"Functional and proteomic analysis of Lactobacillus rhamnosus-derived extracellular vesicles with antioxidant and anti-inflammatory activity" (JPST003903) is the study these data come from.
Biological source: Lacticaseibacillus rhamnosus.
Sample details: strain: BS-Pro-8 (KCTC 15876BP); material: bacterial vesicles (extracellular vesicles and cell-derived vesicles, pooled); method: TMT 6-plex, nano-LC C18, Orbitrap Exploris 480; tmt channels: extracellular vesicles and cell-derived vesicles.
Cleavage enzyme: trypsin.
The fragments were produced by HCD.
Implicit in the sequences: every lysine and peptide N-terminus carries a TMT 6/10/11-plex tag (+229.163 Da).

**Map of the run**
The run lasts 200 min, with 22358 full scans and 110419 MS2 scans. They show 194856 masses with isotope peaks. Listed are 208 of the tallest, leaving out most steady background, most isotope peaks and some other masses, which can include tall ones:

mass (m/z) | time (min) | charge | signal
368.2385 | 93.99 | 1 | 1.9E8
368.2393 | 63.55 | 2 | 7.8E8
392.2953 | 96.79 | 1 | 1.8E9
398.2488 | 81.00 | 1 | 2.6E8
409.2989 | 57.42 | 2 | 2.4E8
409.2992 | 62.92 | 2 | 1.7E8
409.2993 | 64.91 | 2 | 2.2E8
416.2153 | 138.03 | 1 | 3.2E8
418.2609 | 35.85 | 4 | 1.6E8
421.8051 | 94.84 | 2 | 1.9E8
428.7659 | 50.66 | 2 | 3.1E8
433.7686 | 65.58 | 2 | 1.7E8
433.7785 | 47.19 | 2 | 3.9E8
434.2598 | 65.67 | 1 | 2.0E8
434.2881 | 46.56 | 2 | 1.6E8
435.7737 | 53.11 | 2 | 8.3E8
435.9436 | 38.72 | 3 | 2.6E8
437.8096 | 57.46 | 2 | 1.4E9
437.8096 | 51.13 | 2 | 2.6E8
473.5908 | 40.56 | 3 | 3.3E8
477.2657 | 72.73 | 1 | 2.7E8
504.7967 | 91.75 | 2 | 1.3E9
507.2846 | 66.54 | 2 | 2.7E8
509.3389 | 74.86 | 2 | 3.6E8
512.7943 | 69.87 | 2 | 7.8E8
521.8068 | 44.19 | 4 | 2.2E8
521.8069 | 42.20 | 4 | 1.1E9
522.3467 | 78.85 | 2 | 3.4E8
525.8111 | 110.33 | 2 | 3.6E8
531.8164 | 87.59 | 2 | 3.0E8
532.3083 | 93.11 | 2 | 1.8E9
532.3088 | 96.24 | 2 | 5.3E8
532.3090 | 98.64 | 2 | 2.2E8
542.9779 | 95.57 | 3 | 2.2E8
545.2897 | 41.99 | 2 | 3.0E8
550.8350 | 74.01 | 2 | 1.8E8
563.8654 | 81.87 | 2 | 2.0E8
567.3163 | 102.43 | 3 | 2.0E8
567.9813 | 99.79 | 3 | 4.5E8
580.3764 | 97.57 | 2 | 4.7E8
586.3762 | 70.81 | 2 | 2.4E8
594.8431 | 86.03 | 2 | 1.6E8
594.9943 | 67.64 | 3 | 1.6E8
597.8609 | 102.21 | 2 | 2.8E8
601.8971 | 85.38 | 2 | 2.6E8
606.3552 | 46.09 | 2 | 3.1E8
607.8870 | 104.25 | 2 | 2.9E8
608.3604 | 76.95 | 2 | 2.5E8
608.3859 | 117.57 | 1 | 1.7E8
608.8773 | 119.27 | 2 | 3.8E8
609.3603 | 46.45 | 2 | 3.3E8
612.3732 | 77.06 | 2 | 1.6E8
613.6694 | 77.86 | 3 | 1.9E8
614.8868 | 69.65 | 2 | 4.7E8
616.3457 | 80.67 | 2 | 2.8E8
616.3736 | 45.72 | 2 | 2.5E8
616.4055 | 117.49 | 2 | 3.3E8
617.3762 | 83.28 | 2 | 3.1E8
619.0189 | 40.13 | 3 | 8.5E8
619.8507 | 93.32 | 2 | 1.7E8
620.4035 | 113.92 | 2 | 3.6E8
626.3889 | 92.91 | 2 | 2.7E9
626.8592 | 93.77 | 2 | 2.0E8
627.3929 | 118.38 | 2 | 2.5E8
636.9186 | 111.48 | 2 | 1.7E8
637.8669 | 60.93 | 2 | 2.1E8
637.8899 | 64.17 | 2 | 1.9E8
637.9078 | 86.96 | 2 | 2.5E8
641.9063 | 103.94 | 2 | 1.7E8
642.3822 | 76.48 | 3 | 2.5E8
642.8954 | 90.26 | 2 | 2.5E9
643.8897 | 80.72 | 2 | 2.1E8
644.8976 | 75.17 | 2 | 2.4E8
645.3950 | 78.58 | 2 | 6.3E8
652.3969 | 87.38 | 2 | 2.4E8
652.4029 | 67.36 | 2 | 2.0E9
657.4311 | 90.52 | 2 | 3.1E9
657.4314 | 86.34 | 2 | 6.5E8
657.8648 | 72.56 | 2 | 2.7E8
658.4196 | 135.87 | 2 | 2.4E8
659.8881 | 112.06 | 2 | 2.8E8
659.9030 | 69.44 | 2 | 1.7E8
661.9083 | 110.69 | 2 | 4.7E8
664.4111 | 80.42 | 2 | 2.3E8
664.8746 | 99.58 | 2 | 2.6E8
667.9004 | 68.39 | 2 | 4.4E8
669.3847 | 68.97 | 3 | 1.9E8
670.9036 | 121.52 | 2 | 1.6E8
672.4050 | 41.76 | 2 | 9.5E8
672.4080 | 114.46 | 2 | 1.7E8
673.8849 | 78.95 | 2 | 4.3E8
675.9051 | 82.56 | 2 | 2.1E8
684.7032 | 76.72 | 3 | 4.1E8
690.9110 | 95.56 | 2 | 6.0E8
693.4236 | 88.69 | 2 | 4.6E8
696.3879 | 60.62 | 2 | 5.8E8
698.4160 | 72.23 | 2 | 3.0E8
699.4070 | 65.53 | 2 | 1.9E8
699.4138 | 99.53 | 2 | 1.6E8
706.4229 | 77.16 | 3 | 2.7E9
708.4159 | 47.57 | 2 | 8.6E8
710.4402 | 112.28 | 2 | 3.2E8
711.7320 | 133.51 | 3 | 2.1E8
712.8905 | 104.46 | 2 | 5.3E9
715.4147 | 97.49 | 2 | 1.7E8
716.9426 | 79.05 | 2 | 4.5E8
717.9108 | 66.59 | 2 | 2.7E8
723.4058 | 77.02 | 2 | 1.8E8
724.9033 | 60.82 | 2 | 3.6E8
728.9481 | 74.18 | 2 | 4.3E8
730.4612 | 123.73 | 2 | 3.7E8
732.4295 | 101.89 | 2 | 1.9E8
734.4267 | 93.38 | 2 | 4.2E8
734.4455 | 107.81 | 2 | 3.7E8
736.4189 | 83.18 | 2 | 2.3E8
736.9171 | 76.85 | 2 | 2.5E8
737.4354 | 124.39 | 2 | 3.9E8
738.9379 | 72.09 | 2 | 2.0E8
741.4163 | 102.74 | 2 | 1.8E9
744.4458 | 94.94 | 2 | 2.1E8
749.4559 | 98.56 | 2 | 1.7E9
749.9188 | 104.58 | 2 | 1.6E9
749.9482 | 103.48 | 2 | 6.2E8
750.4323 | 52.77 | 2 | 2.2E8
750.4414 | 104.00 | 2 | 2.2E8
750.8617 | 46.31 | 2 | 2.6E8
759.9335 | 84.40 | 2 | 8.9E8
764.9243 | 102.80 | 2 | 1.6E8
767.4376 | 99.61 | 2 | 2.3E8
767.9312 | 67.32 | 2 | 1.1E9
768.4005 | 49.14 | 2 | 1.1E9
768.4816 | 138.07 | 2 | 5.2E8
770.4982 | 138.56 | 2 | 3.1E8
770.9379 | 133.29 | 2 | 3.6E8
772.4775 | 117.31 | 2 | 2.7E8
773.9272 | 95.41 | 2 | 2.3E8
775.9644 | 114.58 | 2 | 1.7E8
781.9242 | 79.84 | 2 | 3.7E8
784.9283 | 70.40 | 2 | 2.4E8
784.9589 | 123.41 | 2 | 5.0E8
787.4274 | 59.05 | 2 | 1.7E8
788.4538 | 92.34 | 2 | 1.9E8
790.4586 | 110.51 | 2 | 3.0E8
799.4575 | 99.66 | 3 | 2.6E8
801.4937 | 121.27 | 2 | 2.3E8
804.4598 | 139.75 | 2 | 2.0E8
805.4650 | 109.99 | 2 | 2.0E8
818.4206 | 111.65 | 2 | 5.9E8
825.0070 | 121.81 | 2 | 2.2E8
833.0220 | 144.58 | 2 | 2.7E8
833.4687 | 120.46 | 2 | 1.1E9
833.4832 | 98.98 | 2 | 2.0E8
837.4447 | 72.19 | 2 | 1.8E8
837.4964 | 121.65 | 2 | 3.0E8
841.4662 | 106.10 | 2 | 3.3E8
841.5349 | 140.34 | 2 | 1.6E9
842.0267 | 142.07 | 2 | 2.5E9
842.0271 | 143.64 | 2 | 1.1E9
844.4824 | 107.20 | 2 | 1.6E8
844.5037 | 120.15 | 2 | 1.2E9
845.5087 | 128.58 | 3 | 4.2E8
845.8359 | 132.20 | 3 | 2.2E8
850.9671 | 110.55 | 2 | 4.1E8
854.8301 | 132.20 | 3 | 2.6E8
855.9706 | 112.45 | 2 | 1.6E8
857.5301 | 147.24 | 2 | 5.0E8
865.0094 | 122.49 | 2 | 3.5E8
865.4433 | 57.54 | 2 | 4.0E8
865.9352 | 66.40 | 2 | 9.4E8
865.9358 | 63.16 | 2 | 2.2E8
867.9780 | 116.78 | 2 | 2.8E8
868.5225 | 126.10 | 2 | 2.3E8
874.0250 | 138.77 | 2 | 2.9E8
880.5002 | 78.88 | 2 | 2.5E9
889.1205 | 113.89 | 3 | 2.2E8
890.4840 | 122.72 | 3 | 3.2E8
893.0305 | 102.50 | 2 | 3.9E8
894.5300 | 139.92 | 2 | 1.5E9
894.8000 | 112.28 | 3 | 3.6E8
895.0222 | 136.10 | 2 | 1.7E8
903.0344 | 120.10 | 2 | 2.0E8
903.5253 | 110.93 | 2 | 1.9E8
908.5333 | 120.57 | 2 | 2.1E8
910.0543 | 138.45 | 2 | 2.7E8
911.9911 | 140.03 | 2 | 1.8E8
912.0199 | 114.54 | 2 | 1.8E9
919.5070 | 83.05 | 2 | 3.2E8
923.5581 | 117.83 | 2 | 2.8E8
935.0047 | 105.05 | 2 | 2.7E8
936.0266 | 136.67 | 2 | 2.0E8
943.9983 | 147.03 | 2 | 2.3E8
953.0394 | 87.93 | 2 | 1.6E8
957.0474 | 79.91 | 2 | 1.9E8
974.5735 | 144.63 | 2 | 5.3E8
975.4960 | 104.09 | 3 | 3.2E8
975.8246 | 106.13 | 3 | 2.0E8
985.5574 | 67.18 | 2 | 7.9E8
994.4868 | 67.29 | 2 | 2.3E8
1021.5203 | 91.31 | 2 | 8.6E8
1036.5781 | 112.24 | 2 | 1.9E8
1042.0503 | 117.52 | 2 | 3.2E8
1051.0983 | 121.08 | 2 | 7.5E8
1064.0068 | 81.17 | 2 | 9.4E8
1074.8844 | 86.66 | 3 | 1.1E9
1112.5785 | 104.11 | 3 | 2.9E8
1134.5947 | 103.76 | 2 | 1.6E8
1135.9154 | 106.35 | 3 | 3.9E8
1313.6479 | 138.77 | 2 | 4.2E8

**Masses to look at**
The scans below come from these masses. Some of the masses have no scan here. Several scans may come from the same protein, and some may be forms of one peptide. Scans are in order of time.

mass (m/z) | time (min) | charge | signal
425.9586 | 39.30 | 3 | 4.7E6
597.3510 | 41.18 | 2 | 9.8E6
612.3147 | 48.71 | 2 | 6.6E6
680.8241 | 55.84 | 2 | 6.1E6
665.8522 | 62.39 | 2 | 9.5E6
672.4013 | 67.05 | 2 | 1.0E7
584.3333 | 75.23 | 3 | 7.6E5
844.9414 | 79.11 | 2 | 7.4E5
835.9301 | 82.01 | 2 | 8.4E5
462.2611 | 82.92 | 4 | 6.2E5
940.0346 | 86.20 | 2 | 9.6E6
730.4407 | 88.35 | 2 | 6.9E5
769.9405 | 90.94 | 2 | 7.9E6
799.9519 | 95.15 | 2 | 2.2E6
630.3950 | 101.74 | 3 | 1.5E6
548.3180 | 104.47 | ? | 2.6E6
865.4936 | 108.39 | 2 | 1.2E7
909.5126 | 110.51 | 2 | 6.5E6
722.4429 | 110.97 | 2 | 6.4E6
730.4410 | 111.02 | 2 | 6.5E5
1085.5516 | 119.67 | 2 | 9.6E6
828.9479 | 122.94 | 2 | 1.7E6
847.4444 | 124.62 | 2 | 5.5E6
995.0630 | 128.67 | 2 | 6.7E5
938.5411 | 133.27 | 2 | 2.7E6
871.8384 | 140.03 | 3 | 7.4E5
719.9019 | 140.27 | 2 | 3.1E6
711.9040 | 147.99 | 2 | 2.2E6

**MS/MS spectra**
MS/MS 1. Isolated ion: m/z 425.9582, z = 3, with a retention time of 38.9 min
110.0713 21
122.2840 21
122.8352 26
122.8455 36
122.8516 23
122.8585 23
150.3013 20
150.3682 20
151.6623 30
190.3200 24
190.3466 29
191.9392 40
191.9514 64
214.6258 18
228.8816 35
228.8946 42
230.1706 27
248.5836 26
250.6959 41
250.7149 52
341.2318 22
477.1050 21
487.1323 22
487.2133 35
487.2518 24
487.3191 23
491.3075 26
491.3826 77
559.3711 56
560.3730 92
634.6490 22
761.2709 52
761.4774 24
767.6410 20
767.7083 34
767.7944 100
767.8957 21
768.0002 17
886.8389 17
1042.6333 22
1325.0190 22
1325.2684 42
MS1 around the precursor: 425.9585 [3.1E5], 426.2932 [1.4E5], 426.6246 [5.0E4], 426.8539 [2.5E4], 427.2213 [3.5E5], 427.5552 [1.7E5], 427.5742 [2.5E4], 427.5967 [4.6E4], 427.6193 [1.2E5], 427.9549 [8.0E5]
ID: no peptide assigned

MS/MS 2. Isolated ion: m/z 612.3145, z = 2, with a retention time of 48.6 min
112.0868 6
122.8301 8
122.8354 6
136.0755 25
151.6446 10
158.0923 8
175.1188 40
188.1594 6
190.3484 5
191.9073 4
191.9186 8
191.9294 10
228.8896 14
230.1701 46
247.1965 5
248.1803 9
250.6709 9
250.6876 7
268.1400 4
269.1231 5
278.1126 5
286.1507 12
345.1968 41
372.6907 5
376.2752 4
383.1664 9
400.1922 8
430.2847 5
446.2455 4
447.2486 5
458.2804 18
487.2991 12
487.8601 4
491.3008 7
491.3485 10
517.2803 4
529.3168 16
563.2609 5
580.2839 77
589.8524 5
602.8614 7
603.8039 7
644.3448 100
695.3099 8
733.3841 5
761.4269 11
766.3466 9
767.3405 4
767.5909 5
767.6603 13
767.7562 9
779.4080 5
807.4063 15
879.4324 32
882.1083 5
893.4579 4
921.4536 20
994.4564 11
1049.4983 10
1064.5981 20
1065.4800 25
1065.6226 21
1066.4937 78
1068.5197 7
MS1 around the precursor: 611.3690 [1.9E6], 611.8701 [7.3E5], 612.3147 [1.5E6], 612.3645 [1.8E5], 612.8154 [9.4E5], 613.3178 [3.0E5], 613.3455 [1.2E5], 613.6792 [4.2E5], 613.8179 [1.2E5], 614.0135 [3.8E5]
ID: DLADYNQR [99%]
Source protein: M13 family peptidase (E6L36_07320, A0A508Z7B6)
Fragment matches: 112.0868 Imm-R-17 | 136.0755 Imm-Y | 158.0923 y1-17 | 175.1188 y1 | 230.1701 intact tag | 278.1126 internal YN | 286.1507 y2-17 | 345.1968 b1 | 400.1922 y3-17 | 430.2847 a2 | 458.2804 b2 | 529.3168 b3 | 563.2609 y4-17 | 580.2839 y4 | 603.8039 precursor-17^2+ | 644.3448 b4 | 695.3099 y5 | 766.3466 y6 | 779.4080 a5 | 807.4063 b5 | 879.4324 y7 | 893.4579 a6 | 921.4536 b6

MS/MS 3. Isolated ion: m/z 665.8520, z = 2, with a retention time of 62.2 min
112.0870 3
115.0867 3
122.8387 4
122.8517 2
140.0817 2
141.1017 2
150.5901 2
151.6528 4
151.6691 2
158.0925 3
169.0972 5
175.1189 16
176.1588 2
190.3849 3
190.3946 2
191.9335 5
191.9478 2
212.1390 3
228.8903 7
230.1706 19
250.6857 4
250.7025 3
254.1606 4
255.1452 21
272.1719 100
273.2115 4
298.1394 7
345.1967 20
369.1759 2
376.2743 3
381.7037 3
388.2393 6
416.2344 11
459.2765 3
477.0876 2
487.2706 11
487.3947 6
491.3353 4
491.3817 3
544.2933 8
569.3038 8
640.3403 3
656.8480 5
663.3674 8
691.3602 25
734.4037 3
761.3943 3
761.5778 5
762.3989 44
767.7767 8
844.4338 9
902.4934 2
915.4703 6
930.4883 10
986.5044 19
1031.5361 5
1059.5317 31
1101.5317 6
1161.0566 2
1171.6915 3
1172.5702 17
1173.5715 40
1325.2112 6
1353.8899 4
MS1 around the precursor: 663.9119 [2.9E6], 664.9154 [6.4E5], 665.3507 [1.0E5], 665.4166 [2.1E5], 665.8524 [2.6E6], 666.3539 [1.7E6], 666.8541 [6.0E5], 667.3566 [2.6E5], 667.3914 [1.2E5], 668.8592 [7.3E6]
ID: DAAGFAPAEPR [99%]
Source protein: M13 family peptidase (E6L36_07320, A0A508Z7B6)
Fragment matches: 112.0870 Imm-R-17 | 141.1017 internal AP-28 | 158.0925 y1-17 | 169.0972 internal AP | 175.1189 y1 | 230.1706 intact tag | 254.1606 y2-18 | 255.1452 y2-17 | 272.1719 y2 | 298.1394 internal PAE | 345.1967 b1 | 369.1759 internal APAE | 388.2393 a2 | 416.2344 b2 | 459.2765 a3 | 487.2706 b3 | 544.2933 b4 | 569.3038 y5 | 640.3403 y6 | 656.8480 precursor-18^2+ | 663.3674 a5 | 691.3602 b5 | 734.4037 a6 | 762.3989 b6 | 844.4338 y8 | 902.4934 a8 | 915.4703 y9 | 930.4883 b8 | 986.5044 y10 | 1031.5361 a9 | 1059.5317 b9

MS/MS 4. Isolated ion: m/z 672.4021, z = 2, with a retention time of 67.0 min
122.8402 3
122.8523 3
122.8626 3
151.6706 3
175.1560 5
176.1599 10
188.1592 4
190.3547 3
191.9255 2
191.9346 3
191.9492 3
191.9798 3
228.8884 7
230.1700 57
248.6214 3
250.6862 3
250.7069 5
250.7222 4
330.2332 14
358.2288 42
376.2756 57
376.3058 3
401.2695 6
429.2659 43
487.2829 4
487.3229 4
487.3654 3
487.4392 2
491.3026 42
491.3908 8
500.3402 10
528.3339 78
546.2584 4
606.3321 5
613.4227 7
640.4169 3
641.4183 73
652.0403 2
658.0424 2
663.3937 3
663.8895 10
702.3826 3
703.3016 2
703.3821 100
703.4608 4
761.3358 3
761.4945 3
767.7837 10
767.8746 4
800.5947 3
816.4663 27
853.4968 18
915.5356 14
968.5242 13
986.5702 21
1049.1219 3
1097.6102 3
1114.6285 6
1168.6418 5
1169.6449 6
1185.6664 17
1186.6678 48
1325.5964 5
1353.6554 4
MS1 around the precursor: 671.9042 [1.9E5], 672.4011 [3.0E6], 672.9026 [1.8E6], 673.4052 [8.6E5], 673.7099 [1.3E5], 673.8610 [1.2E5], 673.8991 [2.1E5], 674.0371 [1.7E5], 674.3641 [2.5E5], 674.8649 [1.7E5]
ID: QAVIPDDK [99%]
Source protein: M13 family peptidase (E6L36_07320, A0A508Z7B6)
Fragment matches: 230.1700 intact tag | 330.2332 a1 | 358.2288 b1 | 376.2756 y1 | 401.2695 a2 | 429.2659 b2 | 491.3026 y2 | 500.3402 a3 | 528.3339 b3 | 606.3321 y3 | 613.4227 a4 | 641.4183 b4 | 663.3937 precursor-18^2+ | 663.8895 precursor-17^2+ | 703.3821 y4 | 816.4663 y5 | 853.4968 b6 | 915.5356 y6 | 968.5242 b7 | 986.5702 y7

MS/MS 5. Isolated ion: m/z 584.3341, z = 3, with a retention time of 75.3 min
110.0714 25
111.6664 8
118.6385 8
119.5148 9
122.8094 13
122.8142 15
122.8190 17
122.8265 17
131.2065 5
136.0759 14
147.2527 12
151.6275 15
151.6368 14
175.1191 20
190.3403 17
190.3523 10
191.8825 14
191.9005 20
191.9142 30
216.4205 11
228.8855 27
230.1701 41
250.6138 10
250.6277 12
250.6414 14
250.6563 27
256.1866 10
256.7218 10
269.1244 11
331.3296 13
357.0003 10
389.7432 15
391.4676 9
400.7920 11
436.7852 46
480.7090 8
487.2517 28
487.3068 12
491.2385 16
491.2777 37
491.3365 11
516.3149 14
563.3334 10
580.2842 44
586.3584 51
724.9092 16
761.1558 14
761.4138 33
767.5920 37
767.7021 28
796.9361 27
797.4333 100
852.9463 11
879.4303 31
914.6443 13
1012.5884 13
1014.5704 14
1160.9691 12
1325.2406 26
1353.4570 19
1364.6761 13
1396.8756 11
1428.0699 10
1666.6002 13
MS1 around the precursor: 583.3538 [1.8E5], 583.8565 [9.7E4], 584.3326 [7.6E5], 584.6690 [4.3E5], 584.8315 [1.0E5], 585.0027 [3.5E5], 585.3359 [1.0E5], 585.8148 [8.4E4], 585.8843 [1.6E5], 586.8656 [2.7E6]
ID: GIKDLADYNQR [40%]
Source protein: M13 family peptidase (E6L36_07320, A0A508Z7B6), if the peptide is right
Fragment matches: 136.0759 Imm-Y | 175.1191 y1 | 230.1701 intact tag | 436.7852 b4^2+ | 580.2842 y4 | 586.3584 b7^2+ | 724.9092 b9^2+ | 879.4303 y7

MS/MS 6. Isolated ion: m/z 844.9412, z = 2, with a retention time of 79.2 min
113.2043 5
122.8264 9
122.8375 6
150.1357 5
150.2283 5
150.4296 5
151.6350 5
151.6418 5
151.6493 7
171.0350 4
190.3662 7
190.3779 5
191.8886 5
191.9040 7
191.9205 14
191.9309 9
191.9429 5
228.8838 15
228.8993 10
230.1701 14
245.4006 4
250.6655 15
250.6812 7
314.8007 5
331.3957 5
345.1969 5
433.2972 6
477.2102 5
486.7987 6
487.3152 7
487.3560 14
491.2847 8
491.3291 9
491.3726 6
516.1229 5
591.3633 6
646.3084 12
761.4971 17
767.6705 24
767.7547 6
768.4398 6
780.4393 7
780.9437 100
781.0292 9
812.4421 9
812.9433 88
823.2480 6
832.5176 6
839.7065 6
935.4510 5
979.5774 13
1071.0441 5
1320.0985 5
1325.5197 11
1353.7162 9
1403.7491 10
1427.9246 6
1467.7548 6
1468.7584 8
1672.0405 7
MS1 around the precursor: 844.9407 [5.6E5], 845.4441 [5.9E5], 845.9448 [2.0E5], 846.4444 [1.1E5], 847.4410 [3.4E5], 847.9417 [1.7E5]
ID: M[Oxidation]M[Oxidation]ADFAAVSAGK [90%]
Source protein: M13 family peptidase (E6L36_07320, A0A508Z7B6)
Fragment matches: 230.1701 intact tag | 433.2972 y2 | 487.3152 y3-17 | 591.3633 y4 | 646.3084 b4-64 | 812.9433 precursor-64^2+ | 832.5176 y7 | 935.4510 b7-64 | 979.5774 y8

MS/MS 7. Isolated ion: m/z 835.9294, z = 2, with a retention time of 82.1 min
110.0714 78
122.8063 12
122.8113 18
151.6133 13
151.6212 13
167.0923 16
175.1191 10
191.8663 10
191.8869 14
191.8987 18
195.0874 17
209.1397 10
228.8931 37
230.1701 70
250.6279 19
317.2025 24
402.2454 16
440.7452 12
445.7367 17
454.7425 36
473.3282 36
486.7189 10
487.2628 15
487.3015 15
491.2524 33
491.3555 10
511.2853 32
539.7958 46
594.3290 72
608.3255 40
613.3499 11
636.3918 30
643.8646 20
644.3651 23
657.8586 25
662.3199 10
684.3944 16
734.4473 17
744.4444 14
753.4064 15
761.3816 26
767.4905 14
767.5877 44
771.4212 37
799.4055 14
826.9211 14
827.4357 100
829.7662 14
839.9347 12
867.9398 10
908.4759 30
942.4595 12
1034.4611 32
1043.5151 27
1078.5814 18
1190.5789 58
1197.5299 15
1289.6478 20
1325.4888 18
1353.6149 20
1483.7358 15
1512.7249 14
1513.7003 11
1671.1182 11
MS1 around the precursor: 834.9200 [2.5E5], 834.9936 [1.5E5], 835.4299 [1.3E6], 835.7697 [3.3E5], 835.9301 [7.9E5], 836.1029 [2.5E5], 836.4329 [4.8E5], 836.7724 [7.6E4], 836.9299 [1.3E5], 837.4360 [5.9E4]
ID: SSEEWADYPK via the M+1 peak [45%]
Source protein: M13 family peptidase (E6L36_07320, A0A508Z7B6), if the peptide is right
Fragment matches: 230.1701 intact tag | 317.2025 b1 | 473.3282 y2 | 636.3918 y3 | 662.3199 b4 | 826.9211 precursor-17^2+ | 1034.4611 b7 | 1197.5299 b8

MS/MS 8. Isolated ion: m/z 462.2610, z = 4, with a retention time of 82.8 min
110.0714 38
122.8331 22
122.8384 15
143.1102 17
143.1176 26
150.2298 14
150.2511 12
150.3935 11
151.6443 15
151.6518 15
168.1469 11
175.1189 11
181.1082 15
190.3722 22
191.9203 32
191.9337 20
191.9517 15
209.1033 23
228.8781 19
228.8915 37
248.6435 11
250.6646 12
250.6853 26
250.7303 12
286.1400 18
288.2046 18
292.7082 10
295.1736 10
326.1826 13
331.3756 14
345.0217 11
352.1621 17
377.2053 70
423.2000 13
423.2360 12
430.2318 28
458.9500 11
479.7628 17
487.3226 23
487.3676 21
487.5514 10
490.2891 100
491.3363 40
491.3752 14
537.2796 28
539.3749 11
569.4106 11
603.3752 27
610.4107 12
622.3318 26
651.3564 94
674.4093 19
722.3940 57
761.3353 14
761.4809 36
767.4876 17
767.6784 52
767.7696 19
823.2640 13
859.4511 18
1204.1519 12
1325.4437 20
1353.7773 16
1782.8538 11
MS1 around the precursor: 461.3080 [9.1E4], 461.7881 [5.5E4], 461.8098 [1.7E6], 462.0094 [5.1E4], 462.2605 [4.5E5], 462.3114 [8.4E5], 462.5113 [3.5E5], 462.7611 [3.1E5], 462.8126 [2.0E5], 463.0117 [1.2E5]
ID: M[Oxidation]LLAVDVHAPHELR [99%]
Source protein: M13 family peptidase (E6L36_07320, A0A508Z7B6)
Fragment matches: 110.0714 Imm-H | 175.1189 y1 | 286.1400 internal AVD | 288.2046 y2 | 326.1826 y5^2+ | 352.1621 internal DVH | 377.2053 b1 | 423.2000 internal DVHA | 430.2318 y7^2+ | 479.7628 y8^2+ | 490.2891 b2 | 537.2796 y9^2+ | 539.3749 b3-64 | 603.3752 b3 | 610.4107 b4-64 | 622.3318 y11^2+ | 651.3564 y5 | 674.4093 b4 | 722.3940 y6 | 859.4511 y7

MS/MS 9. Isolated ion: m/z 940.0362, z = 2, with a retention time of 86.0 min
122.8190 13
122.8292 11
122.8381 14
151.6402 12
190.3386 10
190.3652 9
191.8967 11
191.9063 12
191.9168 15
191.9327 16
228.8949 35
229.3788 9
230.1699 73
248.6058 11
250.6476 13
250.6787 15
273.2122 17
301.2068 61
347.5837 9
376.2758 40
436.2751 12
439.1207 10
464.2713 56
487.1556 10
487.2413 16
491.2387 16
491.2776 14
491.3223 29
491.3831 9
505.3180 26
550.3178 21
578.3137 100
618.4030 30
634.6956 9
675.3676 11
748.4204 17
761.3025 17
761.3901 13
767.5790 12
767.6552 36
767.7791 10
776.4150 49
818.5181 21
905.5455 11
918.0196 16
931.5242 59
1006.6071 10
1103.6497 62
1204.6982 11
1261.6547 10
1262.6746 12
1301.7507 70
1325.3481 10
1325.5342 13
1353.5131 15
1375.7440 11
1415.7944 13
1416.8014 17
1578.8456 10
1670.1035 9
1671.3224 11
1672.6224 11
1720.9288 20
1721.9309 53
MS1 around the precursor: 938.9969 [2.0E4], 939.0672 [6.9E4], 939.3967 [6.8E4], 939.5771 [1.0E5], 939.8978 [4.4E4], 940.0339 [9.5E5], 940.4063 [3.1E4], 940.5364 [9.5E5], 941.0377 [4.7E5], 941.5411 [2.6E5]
ID: AYNPTPTSTVIEK [99%]
Source protein: M13 family peptidase (E6L36_07320, A0A508Z7B6)
Fragment matches: 230.1699 intact tag | 273.2122 a1 | 301.2068 b1 | 376.2758 y1 | 436.2751 a2 | 464.2713 b2 | 505.3180 y2 | 550.3178 a3 | 578.3137 b3 | 618.4030 y3 | 675.3676 b4 | 748.4204 a5 | 776.4150 b5 | 818.5181 y5 | 905.5455 y6 | 931.5242 precursor-17^2+ | 1006.6071 y7 | 1103.6497 y8 | 1204.6982 y9 | 1261.6547 b10 | 1301.7507 y10 | 1415.7944 y11 | 1416.8014 y11 13C | 1578.8456 y12

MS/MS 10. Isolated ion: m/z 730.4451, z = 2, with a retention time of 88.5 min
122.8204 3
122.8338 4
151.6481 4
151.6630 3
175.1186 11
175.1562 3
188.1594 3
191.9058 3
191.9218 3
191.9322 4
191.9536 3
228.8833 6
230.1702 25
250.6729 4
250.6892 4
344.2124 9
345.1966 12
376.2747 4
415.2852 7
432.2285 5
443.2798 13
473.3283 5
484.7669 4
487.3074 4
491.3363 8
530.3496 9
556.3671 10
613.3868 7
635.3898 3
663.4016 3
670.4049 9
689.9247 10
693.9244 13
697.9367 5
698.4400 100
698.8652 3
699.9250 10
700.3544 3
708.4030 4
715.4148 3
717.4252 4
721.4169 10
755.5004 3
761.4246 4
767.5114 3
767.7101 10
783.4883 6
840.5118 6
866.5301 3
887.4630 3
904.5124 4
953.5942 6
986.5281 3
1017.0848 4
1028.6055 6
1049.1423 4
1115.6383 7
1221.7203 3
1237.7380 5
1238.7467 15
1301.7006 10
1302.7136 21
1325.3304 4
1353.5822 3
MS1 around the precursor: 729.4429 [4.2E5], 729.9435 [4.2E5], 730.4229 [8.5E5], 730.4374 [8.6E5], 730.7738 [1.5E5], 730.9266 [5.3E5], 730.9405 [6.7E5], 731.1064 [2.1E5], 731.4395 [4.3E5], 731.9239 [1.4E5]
ID: NVINLM[Oxidation]GPK [90%]
Source protein: M13 family peptidase (E6L36_07320, A0A508Z7B6)
Fragment matches: 230.1702 intact tag | 344.2124 b1 | 376.2747 y1 | 415.2852 a2 | 443.2798 b2 | 473.3283 y2 | 530.3496 y3 | 556.3671 b3 | 613.3868 y4-64 | 670.4049 b4 | 698.4400 precursor-64^2+ | 755.5004 a5 | 783.4883 b5 | 840.5118 y6-64 | 866.5301 b6-64 | 904.5124 y6 | 953.5942 y7-64
Likely interfering peptide: DSPTLGSVVTVR/2 at m/z 730.42, with 175.1186 y1 | 432.2285 b2 | 717.4252 y7 | 887.4630 b7 | 986.5281 b8 | 1028.6055 y10 | 1115.6383 y11

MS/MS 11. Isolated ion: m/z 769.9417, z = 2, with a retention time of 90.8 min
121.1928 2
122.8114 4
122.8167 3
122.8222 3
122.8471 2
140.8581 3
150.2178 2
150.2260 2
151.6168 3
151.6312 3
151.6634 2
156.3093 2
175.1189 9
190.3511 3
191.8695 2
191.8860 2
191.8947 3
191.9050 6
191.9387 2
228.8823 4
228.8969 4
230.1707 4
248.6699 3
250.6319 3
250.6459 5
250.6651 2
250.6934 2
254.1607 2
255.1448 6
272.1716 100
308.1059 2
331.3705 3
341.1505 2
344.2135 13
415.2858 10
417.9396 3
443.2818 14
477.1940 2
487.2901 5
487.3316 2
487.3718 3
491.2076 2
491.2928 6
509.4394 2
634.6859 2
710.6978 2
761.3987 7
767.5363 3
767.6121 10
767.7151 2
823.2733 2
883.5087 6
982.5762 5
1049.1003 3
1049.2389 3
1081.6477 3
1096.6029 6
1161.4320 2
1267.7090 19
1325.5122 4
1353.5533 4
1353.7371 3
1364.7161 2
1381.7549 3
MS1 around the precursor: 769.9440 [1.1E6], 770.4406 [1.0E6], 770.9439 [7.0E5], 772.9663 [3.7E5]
ID: NVPETIVVADPR [95%]
Source protein: M13 family peptidase (E6L36_07320, A0A508Z7B6)
Fragment matches: 175.1189 y1 | 230.1707 intact tag | 254.1607 y2-18 | 255.1448 y2-17 | 272.1716 y2 | 344.2135 b1 | 415.2858 a2 | 443.2818 b2 | 883.5087 b6 | 982.5762 b7 | 1081.6477 b8 | 1096.6029 y10 | 1267.7090 b10

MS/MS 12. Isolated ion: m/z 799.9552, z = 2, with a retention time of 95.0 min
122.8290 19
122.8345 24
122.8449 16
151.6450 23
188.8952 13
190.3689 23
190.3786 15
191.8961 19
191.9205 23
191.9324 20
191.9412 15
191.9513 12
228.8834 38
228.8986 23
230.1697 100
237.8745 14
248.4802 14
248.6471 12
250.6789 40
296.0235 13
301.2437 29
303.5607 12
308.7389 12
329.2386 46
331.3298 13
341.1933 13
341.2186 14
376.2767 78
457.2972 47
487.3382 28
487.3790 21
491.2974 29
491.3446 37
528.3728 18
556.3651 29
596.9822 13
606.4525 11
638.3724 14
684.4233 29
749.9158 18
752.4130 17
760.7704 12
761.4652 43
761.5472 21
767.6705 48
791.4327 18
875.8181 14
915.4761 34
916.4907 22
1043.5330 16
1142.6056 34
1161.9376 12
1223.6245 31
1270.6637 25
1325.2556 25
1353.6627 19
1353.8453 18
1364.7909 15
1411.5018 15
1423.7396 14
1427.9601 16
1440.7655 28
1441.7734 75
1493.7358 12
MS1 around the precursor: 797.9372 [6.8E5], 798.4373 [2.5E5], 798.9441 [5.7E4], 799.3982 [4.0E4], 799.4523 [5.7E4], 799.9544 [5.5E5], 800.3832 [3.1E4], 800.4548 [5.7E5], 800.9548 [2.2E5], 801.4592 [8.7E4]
ID: VQVQYNFDK [99%]
Source protein: M13 family peptidase (E6L36_07320, A0A508Z7B6)
Fragment matches: 230.1697 intact tag | 301.2437 a1 | 329.2386 b1 | 376.2767 y1 | 457.2972 b2 | 491.2974 y2 | 528.3728 a3 | 556.3651 b3 | 638.3724 y3 | 684.4233 b4 | 752.4130 y4 | 791.4327 precursor-17^2+ | 915.4761 y5 | 1043.5330 y6 | 1142.6056 y7 | 1223.6245 b8 | 1270.6637 y8

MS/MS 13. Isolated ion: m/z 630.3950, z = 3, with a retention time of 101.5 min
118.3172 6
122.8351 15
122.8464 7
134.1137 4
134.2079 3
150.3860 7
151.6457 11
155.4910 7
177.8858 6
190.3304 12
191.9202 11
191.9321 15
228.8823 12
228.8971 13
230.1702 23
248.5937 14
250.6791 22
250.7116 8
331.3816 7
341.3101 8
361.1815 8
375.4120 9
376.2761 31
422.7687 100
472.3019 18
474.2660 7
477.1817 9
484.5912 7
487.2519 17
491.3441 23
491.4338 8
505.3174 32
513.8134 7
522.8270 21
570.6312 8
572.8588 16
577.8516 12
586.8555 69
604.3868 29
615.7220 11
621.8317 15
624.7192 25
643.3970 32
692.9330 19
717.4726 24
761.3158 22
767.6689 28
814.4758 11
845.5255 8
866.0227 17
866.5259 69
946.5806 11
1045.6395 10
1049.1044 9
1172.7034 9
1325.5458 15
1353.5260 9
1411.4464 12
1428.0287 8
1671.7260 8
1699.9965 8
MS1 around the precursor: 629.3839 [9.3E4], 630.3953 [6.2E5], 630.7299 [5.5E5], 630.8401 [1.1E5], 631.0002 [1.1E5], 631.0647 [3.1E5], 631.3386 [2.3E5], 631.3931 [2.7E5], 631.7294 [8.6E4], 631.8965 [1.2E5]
ID: AKADVTQLVEK [99%]
Source protein: M13 family peptidase (E6L36_07320, A0A508Z7B6)
Fragment matches: 230.1702 intact tag | 376.2761 y1 | 422.7687 b4^2+ | 472.3019 b5^2+ | 505.3174 y2 | 522.8270 b6^2+ | 577.8516 b7-18^2+ | 586.8555 b7^2+ | 604.3868 y3 | 624.7192 precursor-17^3+ | 643.3970 b8^2+ | 692.9330 b9^2+ | 717.4726 y4 | 845.5255 y5 | 946.5806 y6 | 1045.6395 y7 | 1172.7034 b7

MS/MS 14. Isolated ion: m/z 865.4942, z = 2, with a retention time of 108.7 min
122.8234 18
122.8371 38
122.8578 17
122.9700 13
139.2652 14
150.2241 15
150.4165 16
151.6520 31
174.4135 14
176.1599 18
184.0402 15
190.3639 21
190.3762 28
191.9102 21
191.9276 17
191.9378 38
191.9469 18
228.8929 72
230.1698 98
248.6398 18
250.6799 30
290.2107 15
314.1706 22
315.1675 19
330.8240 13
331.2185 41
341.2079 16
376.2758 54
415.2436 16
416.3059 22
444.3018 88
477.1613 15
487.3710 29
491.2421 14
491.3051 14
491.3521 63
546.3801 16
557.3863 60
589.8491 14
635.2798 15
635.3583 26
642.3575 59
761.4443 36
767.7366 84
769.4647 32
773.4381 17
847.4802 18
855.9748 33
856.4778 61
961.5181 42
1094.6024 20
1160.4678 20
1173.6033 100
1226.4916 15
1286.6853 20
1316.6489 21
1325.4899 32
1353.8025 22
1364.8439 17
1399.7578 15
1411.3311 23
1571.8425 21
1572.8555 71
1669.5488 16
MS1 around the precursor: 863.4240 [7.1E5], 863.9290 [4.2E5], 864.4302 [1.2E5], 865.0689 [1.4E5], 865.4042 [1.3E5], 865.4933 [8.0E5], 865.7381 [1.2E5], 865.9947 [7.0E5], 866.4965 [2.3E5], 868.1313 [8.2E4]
ID: TILPDTSYYAK [99%]
Source protein: M13 family peptidase (E6L36_07320, A0A508Z7B6)
Fragment matches: 230.1698 intact tag | 331.2185 b1 | 376.2758 y1 | 416.3059 a2 | 444.3018 b2 | 557.3863 b3 | 769.4647 b5 | 773.4381 y4 | 856.4778 precursor-18^2+ | 961.5181 y6 | 1173.6033 y8 | 1286.6853 y9 | 1399.7578 y10

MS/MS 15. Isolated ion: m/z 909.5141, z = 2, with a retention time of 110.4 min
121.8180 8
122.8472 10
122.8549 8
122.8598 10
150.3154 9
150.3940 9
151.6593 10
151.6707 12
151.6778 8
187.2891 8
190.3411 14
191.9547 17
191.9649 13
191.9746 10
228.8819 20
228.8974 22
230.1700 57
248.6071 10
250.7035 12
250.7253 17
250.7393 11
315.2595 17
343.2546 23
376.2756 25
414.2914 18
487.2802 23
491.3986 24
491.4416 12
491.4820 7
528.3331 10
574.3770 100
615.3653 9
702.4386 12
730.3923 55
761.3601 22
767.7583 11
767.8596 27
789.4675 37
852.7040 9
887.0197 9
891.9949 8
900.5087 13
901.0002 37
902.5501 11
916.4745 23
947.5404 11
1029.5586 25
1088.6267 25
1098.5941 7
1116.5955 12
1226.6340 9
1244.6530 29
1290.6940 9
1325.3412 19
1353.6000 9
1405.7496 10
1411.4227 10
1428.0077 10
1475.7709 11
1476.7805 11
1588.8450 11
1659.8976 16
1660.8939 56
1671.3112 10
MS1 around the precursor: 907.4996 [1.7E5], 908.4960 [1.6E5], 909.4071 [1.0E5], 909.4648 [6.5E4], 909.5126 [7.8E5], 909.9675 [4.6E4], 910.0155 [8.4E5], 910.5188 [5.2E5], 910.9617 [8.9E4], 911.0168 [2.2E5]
ID: LANSDWLSQPTK [99%]
Source protein: M13 family peptidase (E6L36_07320, A0A508Z7B6)
Fragment matches: 230.1700 intact tag | 315.2595 a1 | 343.2546 b1 | 376.2756 y1 | 414.2914 b2 | 528.3331 b3 | 574.3770 y3 | 615.3653 b4 | 702.4386 y4 | 730.3923 b5 | 789.4675 y5 | 900.5087 precursor-18^2+ | 901.0002 precursor-17^2+ | 902.5501 y6 | 916.4745 b6 | 1029.5586 b7 | 1088.6267 y7 | 1116.5955 b8 | 1226.6340 b9-18 | 1244.6530 b9 | 1290.6940 y9 | 1475.7709 y11 | 1476.7805 y11 13C

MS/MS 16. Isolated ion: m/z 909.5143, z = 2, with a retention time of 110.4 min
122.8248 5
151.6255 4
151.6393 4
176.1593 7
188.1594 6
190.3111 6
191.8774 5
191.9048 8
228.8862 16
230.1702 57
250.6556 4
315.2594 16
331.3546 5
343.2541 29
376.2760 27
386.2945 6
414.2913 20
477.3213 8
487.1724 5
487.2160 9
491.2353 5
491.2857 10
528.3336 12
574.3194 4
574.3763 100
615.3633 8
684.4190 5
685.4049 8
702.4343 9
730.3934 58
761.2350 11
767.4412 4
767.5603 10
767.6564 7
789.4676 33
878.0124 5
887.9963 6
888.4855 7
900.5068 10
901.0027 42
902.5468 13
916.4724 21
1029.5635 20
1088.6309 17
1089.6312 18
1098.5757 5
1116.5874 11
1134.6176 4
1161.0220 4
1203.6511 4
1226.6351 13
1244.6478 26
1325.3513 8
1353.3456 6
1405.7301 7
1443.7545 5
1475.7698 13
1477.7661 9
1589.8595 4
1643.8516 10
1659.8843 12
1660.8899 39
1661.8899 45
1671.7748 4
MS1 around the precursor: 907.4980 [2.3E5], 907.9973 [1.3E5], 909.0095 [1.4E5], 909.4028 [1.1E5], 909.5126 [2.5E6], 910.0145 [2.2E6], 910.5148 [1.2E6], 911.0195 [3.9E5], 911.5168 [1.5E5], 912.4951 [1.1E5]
The same precursor as scan 15 and at about the same time. Shared peaks include that scan's b9, y1, y3, y4, y5, y6, y7 and y11.
ID: LANSDWLSQPTK [99%]
Source protein: M13 family peptidase (E6L36_07320, A0A508Z7B6)
Fragment matches: 230.1702 intact tag | 315.2594 a1 | 343.2541 b1 | 376.2760 y1 | 386.2945 a2 | 414.2913 b2 | 477.3213 y2 | 528.3336 b3 | 574.3763 y3 | 615.3633 b4 | 684.4190 y4-18 | 685.4049 y4-17 | 702.4343 y4 | 730.3934 b5 | 789.4676 y5 | 900.5068 precursor-18^2+ | 901.0027 precursor-17^2+ | 902.5468 y6 | 916.4724 b6 | 1029.5635 b7 | 1088.6309 y7 | 1089.6312 y7 13C | 1098.5757 b8-18 | 1116.5874 b8 | 1203.6511 y8 | 1226.6351 b9-18 | 1244.6478 b9 | 1475.7698 y11

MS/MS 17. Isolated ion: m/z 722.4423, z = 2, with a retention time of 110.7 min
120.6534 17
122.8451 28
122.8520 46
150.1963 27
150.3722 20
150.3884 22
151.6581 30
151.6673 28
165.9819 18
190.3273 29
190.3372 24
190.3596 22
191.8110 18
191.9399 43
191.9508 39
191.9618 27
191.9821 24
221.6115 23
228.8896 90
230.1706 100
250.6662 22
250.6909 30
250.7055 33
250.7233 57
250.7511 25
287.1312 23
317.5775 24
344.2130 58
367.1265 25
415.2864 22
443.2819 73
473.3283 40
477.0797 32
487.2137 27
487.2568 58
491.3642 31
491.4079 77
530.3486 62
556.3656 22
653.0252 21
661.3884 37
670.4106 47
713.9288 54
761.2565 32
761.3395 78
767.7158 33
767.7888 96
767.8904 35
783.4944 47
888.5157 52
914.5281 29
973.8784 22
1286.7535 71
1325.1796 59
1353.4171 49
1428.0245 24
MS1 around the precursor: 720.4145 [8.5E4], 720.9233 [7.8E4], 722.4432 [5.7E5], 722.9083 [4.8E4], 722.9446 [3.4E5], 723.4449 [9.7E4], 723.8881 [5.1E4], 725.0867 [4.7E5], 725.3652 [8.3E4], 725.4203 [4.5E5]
Compared with scan 10, this peptide measures about 16.01 Da lighter. Shared peaks include that scan's b1, b2, b3, b4, b5, y2 and y3. Moved by the same mass: that scan's y6 to 888.5157.
ID: NVINLMGPK [99%]
Source protein: M13 family peptidase (E6L36_07320, A0A508Z7B6)
Fragment matches: 230.1706 intact tag | 344.2130 b1 | 415.2864 a2 | 443.2819 b2 | 473.3283 y2 | 530.3486 y3 | 556.3656 b3 | 661.3884 y4 | 670.4106 b4 | 713.9288 precursor-17^2+ | 783.4944 b5 | 888.5157 y6 | 914.5281 b6

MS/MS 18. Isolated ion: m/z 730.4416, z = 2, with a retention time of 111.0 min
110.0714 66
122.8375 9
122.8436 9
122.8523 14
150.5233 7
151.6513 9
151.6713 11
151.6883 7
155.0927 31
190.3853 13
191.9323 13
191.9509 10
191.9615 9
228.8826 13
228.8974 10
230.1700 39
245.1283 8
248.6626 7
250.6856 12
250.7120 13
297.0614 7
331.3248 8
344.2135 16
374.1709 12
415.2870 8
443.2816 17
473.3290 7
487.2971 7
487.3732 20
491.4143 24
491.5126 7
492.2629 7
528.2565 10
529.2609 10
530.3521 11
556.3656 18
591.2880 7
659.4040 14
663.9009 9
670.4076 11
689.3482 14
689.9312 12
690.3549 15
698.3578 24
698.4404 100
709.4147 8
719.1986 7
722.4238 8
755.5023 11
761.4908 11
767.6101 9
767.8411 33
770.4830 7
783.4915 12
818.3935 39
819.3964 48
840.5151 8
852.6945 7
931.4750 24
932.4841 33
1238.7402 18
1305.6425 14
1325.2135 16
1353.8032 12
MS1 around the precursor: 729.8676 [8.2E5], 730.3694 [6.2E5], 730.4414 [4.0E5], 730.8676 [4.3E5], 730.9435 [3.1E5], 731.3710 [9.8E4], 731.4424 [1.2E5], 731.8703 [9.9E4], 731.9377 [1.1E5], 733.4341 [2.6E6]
The same precursor as scan 10, but 22 min later. The peaks in common include that scan's b1, b2, b3, b4, b5, y2 and y3.
ID: NVINLM[Oxidation]GPK [90%]
Source protein: M13 family peptidase (E6L36_07320, A0A508Z7B6)
Fragment matches: 230.1700 intact tag | 344.2135 b1 | 415.2870 a2 | 443.2816 b2 | 473.3290 y2 | 530.3521 y3 | 556.3656 b3 | 670.4076 b4 | 698.4404 precursor-64^2+ | 755.5023 a5 | 783.4915 b5 | 840.5151 y6-64

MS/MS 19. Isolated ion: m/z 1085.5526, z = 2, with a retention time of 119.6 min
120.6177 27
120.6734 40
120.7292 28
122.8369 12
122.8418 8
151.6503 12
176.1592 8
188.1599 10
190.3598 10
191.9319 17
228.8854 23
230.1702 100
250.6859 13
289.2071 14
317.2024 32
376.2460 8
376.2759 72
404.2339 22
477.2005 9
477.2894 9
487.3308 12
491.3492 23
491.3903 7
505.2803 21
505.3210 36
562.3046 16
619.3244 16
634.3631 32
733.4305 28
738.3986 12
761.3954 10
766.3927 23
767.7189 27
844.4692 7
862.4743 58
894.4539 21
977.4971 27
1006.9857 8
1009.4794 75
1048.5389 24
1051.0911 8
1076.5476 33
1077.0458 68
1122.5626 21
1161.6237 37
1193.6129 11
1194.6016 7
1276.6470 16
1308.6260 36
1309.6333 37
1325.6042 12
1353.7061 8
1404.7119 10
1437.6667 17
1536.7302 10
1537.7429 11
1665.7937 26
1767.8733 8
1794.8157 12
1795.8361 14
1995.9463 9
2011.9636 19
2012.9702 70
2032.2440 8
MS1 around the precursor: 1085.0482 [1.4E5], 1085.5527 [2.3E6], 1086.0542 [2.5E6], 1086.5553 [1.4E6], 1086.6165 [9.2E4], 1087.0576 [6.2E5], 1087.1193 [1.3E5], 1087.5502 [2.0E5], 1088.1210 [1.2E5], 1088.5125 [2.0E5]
ID: SSTGGFQDLADEVEEK [99%]
Source protein: M13 family peptidase (E6L36_07320, A0A508Z7B6)
Fragment matches: 230.1702 intact tag | 289.2071 a1 | 317.2024 b1 | 376.2460 a2 | 376.2759 y1 | 404.2339 b2 | 477.2894 a3 | 505.2803 b3 | 505.3210 y2 | 562.3046 b4 | 619.3244 b5 | 634.3631 y3 | 733.4305 y4 | 738.3986 a6 | 766.3927 b6 | 844.4692 y5-18 | 862.4743 y5 | 894.4539 b7 | 977.4971 y6 | 1009.4794 b8 | 1048.5389 y7 | 1076.5476 precursor-18^2+ | 1077.0458 precursor-17^2+ | 1122.5626 b9 | 1161.6237 y8 | 1193.6129 b10 | 1276.6470 y9 | 1308.6260 b11 | 1309.6333 b11 13C | 1404.7119 y10 | 1437.6667 b12 | 1536.7302 b13 | 1537.7429 b13 13C | 1665.7937 b14 | 1794.8157 b15

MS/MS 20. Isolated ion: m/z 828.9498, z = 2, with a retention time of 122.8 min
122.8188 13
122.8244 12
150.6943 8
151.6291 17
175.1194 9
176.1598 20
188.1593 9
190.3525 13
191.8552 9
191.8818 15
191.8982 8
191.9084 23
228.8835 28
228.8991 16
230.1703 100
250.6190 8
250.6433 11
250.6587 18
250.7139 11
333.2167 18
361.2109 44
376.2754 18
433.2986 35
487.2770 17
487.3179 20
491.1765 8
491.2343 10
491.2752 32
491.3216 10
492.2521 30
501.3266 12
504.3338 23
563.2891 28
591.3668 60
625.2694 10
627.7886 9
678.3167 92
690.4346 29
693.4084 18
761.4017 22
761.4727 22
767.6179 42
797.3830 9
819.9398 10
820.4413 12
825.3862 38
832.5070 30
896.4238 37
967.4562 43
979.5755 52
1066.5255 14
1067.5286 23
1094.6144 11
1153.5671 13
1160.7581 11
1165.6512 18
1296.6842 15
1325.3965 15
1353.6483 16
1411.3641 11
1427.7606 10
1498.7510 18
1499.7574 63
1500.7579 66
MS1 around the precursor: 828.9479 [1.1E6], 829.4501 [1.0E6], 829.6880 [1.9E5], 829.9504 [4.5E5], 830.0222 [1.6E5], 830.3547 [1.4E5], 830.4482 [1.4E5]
Against scan 6, the neutral mass is about 31.98 Da lighter. Shared peaks include scan 6's y2, y4, y7 and y8.
ID: MMADFAAVSAGK [99%]
Source protein: M13 family peptidase (E6L36_07320, A0A508Z7B6)
Fragment matches: 230.1703 intact tag | 333.2167 a1 | 361.2109 b1 | 376.2754 y1 | 433.2986 y2 | 492.2521 b2 | 504.3338 y3 | 563.2891 b3 | 591.3668 y4 | 678.3167 b4 | 690.4346 y5 | 761.4727 y6 | 819.9398 precursor-18^2+ | 820.4413 precursor-17^2+ | 825.3862 b5 | 832.5070 y7 | 896.4238 b6 | 967.4562 b7 | 979.5755 y8 | 1066.5255 b8 | 1094.6144 y9 | 1153.5671 b9 | 1165.6512 y10 | 1296.6842 y11

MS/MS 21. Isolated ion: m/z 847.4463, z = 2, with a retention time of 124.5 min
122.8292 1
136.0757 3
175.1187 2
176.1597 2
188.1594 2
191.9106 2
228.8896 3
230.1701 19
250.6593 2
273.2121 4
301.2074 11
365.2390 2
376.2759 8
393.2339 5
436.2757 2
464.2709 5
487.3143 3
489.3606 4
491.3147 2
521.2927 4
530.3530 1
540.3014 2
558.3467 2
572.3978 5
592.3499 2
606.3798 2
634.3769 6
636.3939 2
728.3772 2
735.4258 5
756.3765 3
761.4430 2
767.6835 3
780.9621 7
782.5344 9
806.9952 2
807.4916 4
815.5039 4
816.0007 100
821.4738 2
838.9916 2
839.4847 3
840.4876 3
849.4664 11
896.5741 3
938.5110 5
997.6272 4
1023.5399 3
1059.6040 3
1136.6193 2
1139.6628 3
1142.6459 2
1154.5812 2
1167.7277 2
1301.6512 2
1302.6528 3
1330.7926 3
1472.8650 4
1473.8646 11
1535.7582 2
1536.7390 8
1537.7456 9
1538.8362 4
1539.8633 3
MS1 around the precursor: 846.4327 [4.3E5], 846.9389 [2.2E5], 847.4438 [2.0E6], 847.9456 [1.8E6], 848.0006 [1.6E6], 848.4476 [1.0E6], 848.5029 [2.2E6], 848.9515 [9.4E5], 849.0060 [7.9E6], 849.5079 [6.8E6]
ID: YFSEPIGIYYGR [90%]
Source protein: M13 family peptidase (E6L36_07320, A0A508Z7B6)
Fragment matches: 136.0757 Imm-Y | 175.1187 y1 | 230.1701 intact tag | 365.2390 a1 | 393.2339 b1 | 540.3014 b2 | 728.3772 y6 | 756.3765 b4 | 938.5110 y8 | 1023.5399 b7 | 1136.6193 b8 | 1154.5812 y10 | 1301.6512 y11 | 1302.6528 y11 13C
Likely interfering peptide: AYGLTNPLM[Oxidation]LK/2 at m/z 848.00, with 376.2759 y1 | 464.2709 b2 | 489.3606 y2 | 521.2927 b3 | 634.3769 b4 | 636.3939 y3 | 735.4258 b5 | 849.4664 b6 | 1059.6040 b8

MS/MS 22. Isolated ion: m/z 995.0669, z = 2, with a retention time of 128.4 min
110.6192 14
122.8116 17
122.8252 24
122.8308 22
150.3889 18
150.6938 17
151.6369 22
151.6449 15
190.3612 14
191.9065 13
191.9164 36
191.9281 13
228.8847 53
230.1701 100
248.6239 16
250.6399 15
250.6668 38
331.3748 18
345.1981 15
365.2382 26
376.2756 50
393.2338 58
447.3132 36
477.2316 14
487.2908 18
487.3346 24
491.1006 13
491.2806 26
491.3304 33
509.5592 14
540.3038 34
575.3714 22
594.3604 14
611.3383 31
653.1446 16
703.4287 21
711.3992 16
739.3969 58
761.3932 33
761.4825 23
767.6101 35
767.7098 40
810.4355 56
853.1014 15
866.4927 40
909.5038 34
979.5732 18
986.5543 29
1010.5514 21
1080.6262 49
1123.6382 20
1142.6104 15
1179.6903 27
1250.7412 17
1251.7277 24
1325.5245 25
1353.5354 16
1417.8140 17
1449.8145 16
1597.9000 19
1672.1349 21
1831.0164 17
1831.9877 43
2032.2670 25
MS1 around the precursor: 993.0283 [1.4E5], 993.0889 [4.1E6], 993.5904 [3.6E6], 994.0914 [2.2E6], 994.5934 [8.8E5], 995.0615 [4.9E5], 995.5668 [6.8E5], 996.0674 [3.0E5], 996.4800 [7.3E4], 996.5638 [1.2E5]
ID: YFAQAVTLYQQAK [99%]
Source protein: M13 family peptidase (E6L36_07320, A0A508Z7B6)
Fragment matches: 230.1701 intact tag | 365.2382 a1 | 376.2756 y1 | 393.2338 b1 | 447.3132 y2 | 540.3038 b2 | 575.3714 y3 | 611.3383 b3 | 703.4287 y4 | 711.3992 a4 | 739.3969 b4 | 810.4355 b5 | 866.4927 y5 | 909.5038 b6 | 979.5732 y6 | 986.5543 precursor-17^2+ | 1010.5514 b7 | 1080.6262 y7 | 1123.6382 b8 | 1179.6903 y8 | 1250.7412 y9 | 1449.8145 y11

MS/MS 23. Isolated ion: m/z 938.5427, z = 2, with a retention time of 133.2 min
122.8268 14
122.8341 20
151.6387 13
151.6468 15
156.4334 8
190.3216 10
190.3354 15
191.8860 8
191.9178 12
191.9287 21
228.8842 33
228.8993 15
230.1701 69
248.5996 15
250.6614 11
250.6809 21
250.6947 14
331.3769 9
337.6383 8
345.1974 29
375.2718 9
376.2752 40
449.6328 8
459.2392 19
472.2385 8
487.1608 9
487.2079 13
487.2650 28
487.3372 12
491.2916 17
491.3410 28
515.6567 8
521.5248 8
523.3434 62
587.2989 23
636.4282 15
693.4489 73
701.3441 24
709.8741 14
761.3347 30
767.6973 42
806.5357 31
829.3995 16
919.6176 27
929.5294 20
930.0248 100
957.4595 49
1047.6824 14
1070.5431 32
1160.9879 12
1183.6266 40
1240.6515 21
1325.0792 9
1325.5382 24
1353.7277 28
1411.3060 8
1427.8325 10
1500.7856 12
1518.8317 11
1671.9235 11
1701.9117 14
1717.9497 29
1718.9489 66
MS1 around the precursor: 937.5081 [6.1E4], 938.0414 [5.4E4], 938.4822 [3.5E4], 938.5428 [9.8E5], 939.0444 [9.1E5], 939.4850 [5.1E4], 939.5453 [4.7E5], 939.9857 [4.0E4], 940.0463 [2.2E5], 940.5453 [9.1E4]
ID: DNQNGAQLLGIFK [99%]
Source protein: M13 family peptidase (E6L36_07320, A0A508Z7B6)
Fragment matches: 230.1701 intact tag | 345.1974 b1 | 376.2752 y1 | 459.2392 b2 | 523.3434 y2 | 587.2989 b3 | 636.4282 y3 | 693.4489 y4 | 701.3441 b4 | 806.5357 y5 | 829.3995 b6 | 919.6176 y6 | 929.5294 precursor-18^2+ | 930.0248 precursor-17^2+ | 957.4595 b7 | 1047.6824 y7 | 1070.5431 b8 | 1183.6266 b9 | 1240.6515 b10 | 1353.7277 b11

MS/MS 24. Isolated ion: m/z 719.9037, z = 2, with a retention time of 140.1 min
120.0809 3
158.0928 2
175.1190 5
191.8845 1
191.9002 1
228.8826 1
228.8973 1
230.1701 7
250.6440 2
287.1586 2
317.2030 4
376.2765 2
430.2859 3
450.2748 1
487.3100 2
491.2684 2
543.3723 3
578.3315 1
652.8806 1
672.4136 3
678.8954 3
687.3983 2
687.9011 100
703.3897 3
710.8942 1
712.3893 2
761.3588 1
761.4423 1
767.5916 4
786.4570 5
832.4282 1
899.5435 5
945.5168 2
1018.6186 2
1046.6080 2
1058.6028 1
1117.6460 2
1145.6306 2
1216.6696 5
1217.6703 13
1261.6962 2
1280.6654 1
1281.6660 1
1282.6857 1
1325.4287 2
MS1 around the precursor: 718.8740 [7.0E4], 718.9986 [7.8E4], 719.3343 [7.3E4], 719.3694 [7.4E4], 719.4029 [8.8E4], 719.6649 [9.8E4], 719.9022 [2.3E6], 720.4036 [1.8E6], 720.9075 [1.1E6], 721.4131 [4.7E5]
ID: SLLENLFAM[Oxidation]R [99%]
Source protein: M13 family peptidase (E6L36_07320, A0A508Z7B6)
Fragment matches: 120.0809 Imm-F | 158.0928 y1-17 | 175.1190 y1 | 230.1701 intact tag | 317.2030 b1 | 430.2859 b2 | 543.3723 b3 | 672.4136 b4 | 687.9011 precursor-64^2+ | 703.3897 y6-64 | 710.8942 precursor-18^2+ | 786.4570 b5 | 832.4282 y7-64 | 899.5435 b6 | 945.5168 y8-64 | 1018.6186 a7 | 1046.6080 b7 | 1058.6028 y9-64 | 1117.6460 b8

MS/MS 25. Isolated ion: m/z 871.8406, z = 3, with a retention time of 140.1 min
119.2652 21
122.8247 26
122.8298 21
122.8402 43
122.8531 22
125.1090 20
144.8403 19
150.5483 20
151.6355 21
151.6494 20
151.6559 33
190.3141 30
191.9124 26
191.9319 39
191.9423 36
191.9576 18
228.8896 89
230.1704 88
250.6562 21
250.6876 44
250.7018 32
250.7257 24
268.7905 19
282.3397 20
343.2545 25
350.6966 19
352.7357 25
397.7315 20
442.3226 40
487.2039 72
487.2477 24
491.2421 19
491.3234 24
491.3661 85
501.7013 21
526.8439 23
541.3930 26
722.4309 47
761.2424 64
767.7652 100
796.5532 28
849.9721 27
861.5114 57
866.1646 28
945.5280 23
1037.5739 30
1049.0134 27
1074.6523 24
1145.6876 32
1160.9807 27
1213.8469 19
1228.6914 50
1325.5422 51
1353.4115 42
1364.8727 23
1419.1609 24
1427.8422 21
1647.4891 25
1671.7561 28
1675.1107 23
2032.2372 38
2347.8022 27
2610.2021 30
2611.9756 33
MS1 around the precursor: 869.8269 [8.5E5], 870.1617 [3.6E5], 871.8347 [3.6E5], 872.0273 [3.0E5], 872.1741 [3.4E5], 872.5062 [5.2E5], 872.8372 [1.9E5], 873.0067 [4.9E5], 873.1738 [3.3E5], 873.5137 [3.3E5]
ID: LVVSENIADAGGLAAALDTAKR [85%]
Source protein: M13 family peptidase (E6L36_07320, A0A508Z7B6)
Fragment matches: 230.1704 intact tag | 343.2545 b1 | 352.7357 y4^2+ | 442.3226 b2 | 541.3930 b3 | 722.4309 y13^2+ | 866.1646 precursor-17^3+ | 1074.6523 y8 | 1145.6876 y9

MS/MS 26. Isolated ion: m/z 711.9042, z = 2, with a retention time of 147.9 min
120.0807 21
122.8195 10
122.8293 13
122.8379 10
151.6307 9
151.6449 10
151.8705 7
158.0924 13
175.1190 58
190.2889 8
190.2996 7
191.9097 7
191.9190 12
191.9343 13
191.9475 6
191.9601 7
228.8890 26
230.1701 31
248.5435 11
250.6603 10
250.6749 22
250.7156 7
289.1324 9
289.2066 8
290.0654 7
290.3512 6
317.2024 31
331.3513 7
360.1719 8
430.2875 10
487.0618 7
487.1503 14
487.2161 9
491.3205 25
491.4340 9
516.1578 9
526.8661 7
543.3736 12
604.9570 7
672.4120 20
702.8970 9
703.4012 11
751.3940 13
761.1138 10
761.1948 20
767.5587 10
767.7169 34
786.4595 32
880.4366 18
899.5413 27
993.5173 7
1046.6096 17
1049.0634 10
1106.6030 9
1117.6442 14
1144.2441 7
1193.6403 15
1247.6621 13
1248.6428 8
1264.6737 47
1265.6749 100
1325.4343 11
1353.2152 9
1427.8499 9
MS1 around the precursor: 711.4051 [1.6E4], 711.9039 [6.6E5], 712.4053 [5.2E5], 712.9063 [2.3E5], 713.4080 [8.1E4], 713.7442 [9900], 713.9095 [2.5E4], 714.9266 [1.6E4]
Against scan 24, the neutral mass is about 16.00 Da lighter. The peaks in common include scan 24's b2, b3, b4, b5, b6, b7, b8 and y1.
ID: SLLENLFAMR [99%]
Source protein: M13 family peptidase (E6L36_07320, A0A508Z7B6)
Fragment matches: 120.0807 Imm-F | 158.0924 y1-17 | 175.1190 y1 | 230.1701 intact tag | 289.1324 y2-17 | 289.2066 a1 | 317.2024 b1 | 360.1719 y3-17 | 430.2875 b2 | 543.3736 b3 | 672.4120 b4 | 702.8970 precursor-18^2+ | 703.4012 precursor-18^2+ 13C | 751.3940 y6 | 786.4595 b5 | 880.4366 y7 | 899.5413 b6 | 993.5173 y8 | 1046.6096 b7 | 1106.6030 y9 | 1117.6442 b8

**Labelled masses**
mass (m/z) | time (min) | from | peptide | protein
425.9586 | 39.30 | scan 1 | unknown | -
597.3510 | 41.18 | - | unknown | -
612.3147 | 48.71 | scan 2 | DLADYNQR | M13 family peptidase (A0A508Z7B6)
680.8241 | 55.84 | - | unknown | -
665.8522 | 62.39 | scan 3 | DAAGFAPAEPR | M13 family peptidase (A0A508Z7B6)
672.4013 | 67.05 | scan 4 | QAVIPDDK | M13 family peptidase (A0A508Z7B6)
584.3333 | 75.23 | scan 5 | GIKDLADYNQR (only a guess) | M13 family peptidase (A0A508Z7B6), if the peptide is right
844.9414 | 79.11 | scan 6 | M[Oxidation]M[Oxidation]ADFAAVSAGK | M13 family peptidase (A0A508Z7B6)
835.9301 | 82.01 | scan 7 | SSEEWADYPK via the M+1 peak (only a guess) | M13 family peptidase (A0A508Z7B6), if the peptide is right
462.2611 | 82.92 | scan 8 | M[Oxidation]LLAVDVHAPHELR | M13 family peptidase (A0A508Z7B6)
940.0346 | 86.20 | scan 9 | AYNPTPTSTVIEK | M13 family peptidase (A0A508Z7B6)
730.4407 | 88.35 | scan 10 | NVINLM[Oxidation]GPK | M13 family peptidase (A0A508Z7B6)
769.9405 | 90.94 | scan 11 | NVPETIVVADPR | M13 family peptidase (A0A508Z7B6)
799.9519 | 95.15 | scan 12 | VQVQYNFDK | M13 family peptidase (A0A508Z7B6)
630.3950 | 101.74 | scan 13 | AKADVTQLVEK | M13 family peptidase (A0A508Z7B6)
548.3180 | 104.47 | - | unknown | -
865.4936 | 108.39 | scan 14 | TILPDTSYYAK | M13 family peptidase (A0A508Z7B6)
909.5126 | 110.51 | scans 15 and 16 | LANSDWLSQPTK | M13 family peptidase (A0A508Z7B6)
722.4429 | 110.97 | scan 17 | NVINLMGPK | M13 family peptidase (A0A508Z7B6)
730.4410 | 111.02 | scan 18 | NVINLM[Oxidation]GPK | M13 family peptidase (A0A508Z7B6)
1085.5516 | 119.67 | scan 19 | SSTGGFQDLADEVEEK | M13 family peptidase (A0A508Z7B6)
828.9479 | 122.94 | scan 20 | MMADFAAVSAGK | M13 family peptidase (A0A508Z7B6)
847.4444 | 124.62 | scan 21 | YFSEPIGIYYGR | M13 family peptidase (A0A508Z7B6)
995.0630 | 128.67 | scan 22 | YFAQAVTLYQQAK | M13 family peptidase (A0A508Z7B6)
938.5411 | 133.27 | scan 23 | DNQNGAQLLGIFK | M13 family peptidase (A0A508Z7B6)
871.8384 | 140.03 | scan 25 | LVVSENIADAGGLAAALDTAKR | M13 family peptidase (A0A508Z7B6)
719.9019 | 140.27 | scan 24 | SLLENLFAM[Oxidation]R | M13 family peptidase (A0A508Z7B6)
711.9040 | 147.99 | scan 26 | SLLENLFAMR | M13 family peptidase (A0A508Z7B6)

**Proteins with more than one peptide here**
- Scans 2, 3, 4, 6, 8, 9, 10, 11, 12, 13, 14, 15, 16, 17, 18, 19, 20, 21, 22, 23, 24, 25 and 26: 18 peptides of M13 family peptidase (E6L36_07320, A0A508Z7B6). These scans cover residues 22-57, 64-76, 82-92, 101-108, 136-168, 215-227, 243-254, 322-333, 340-350, 359-370, 404-413, 415-423, 538-559 and 587-600 of its 634 residues. Scans 5 and 7 may belong here too.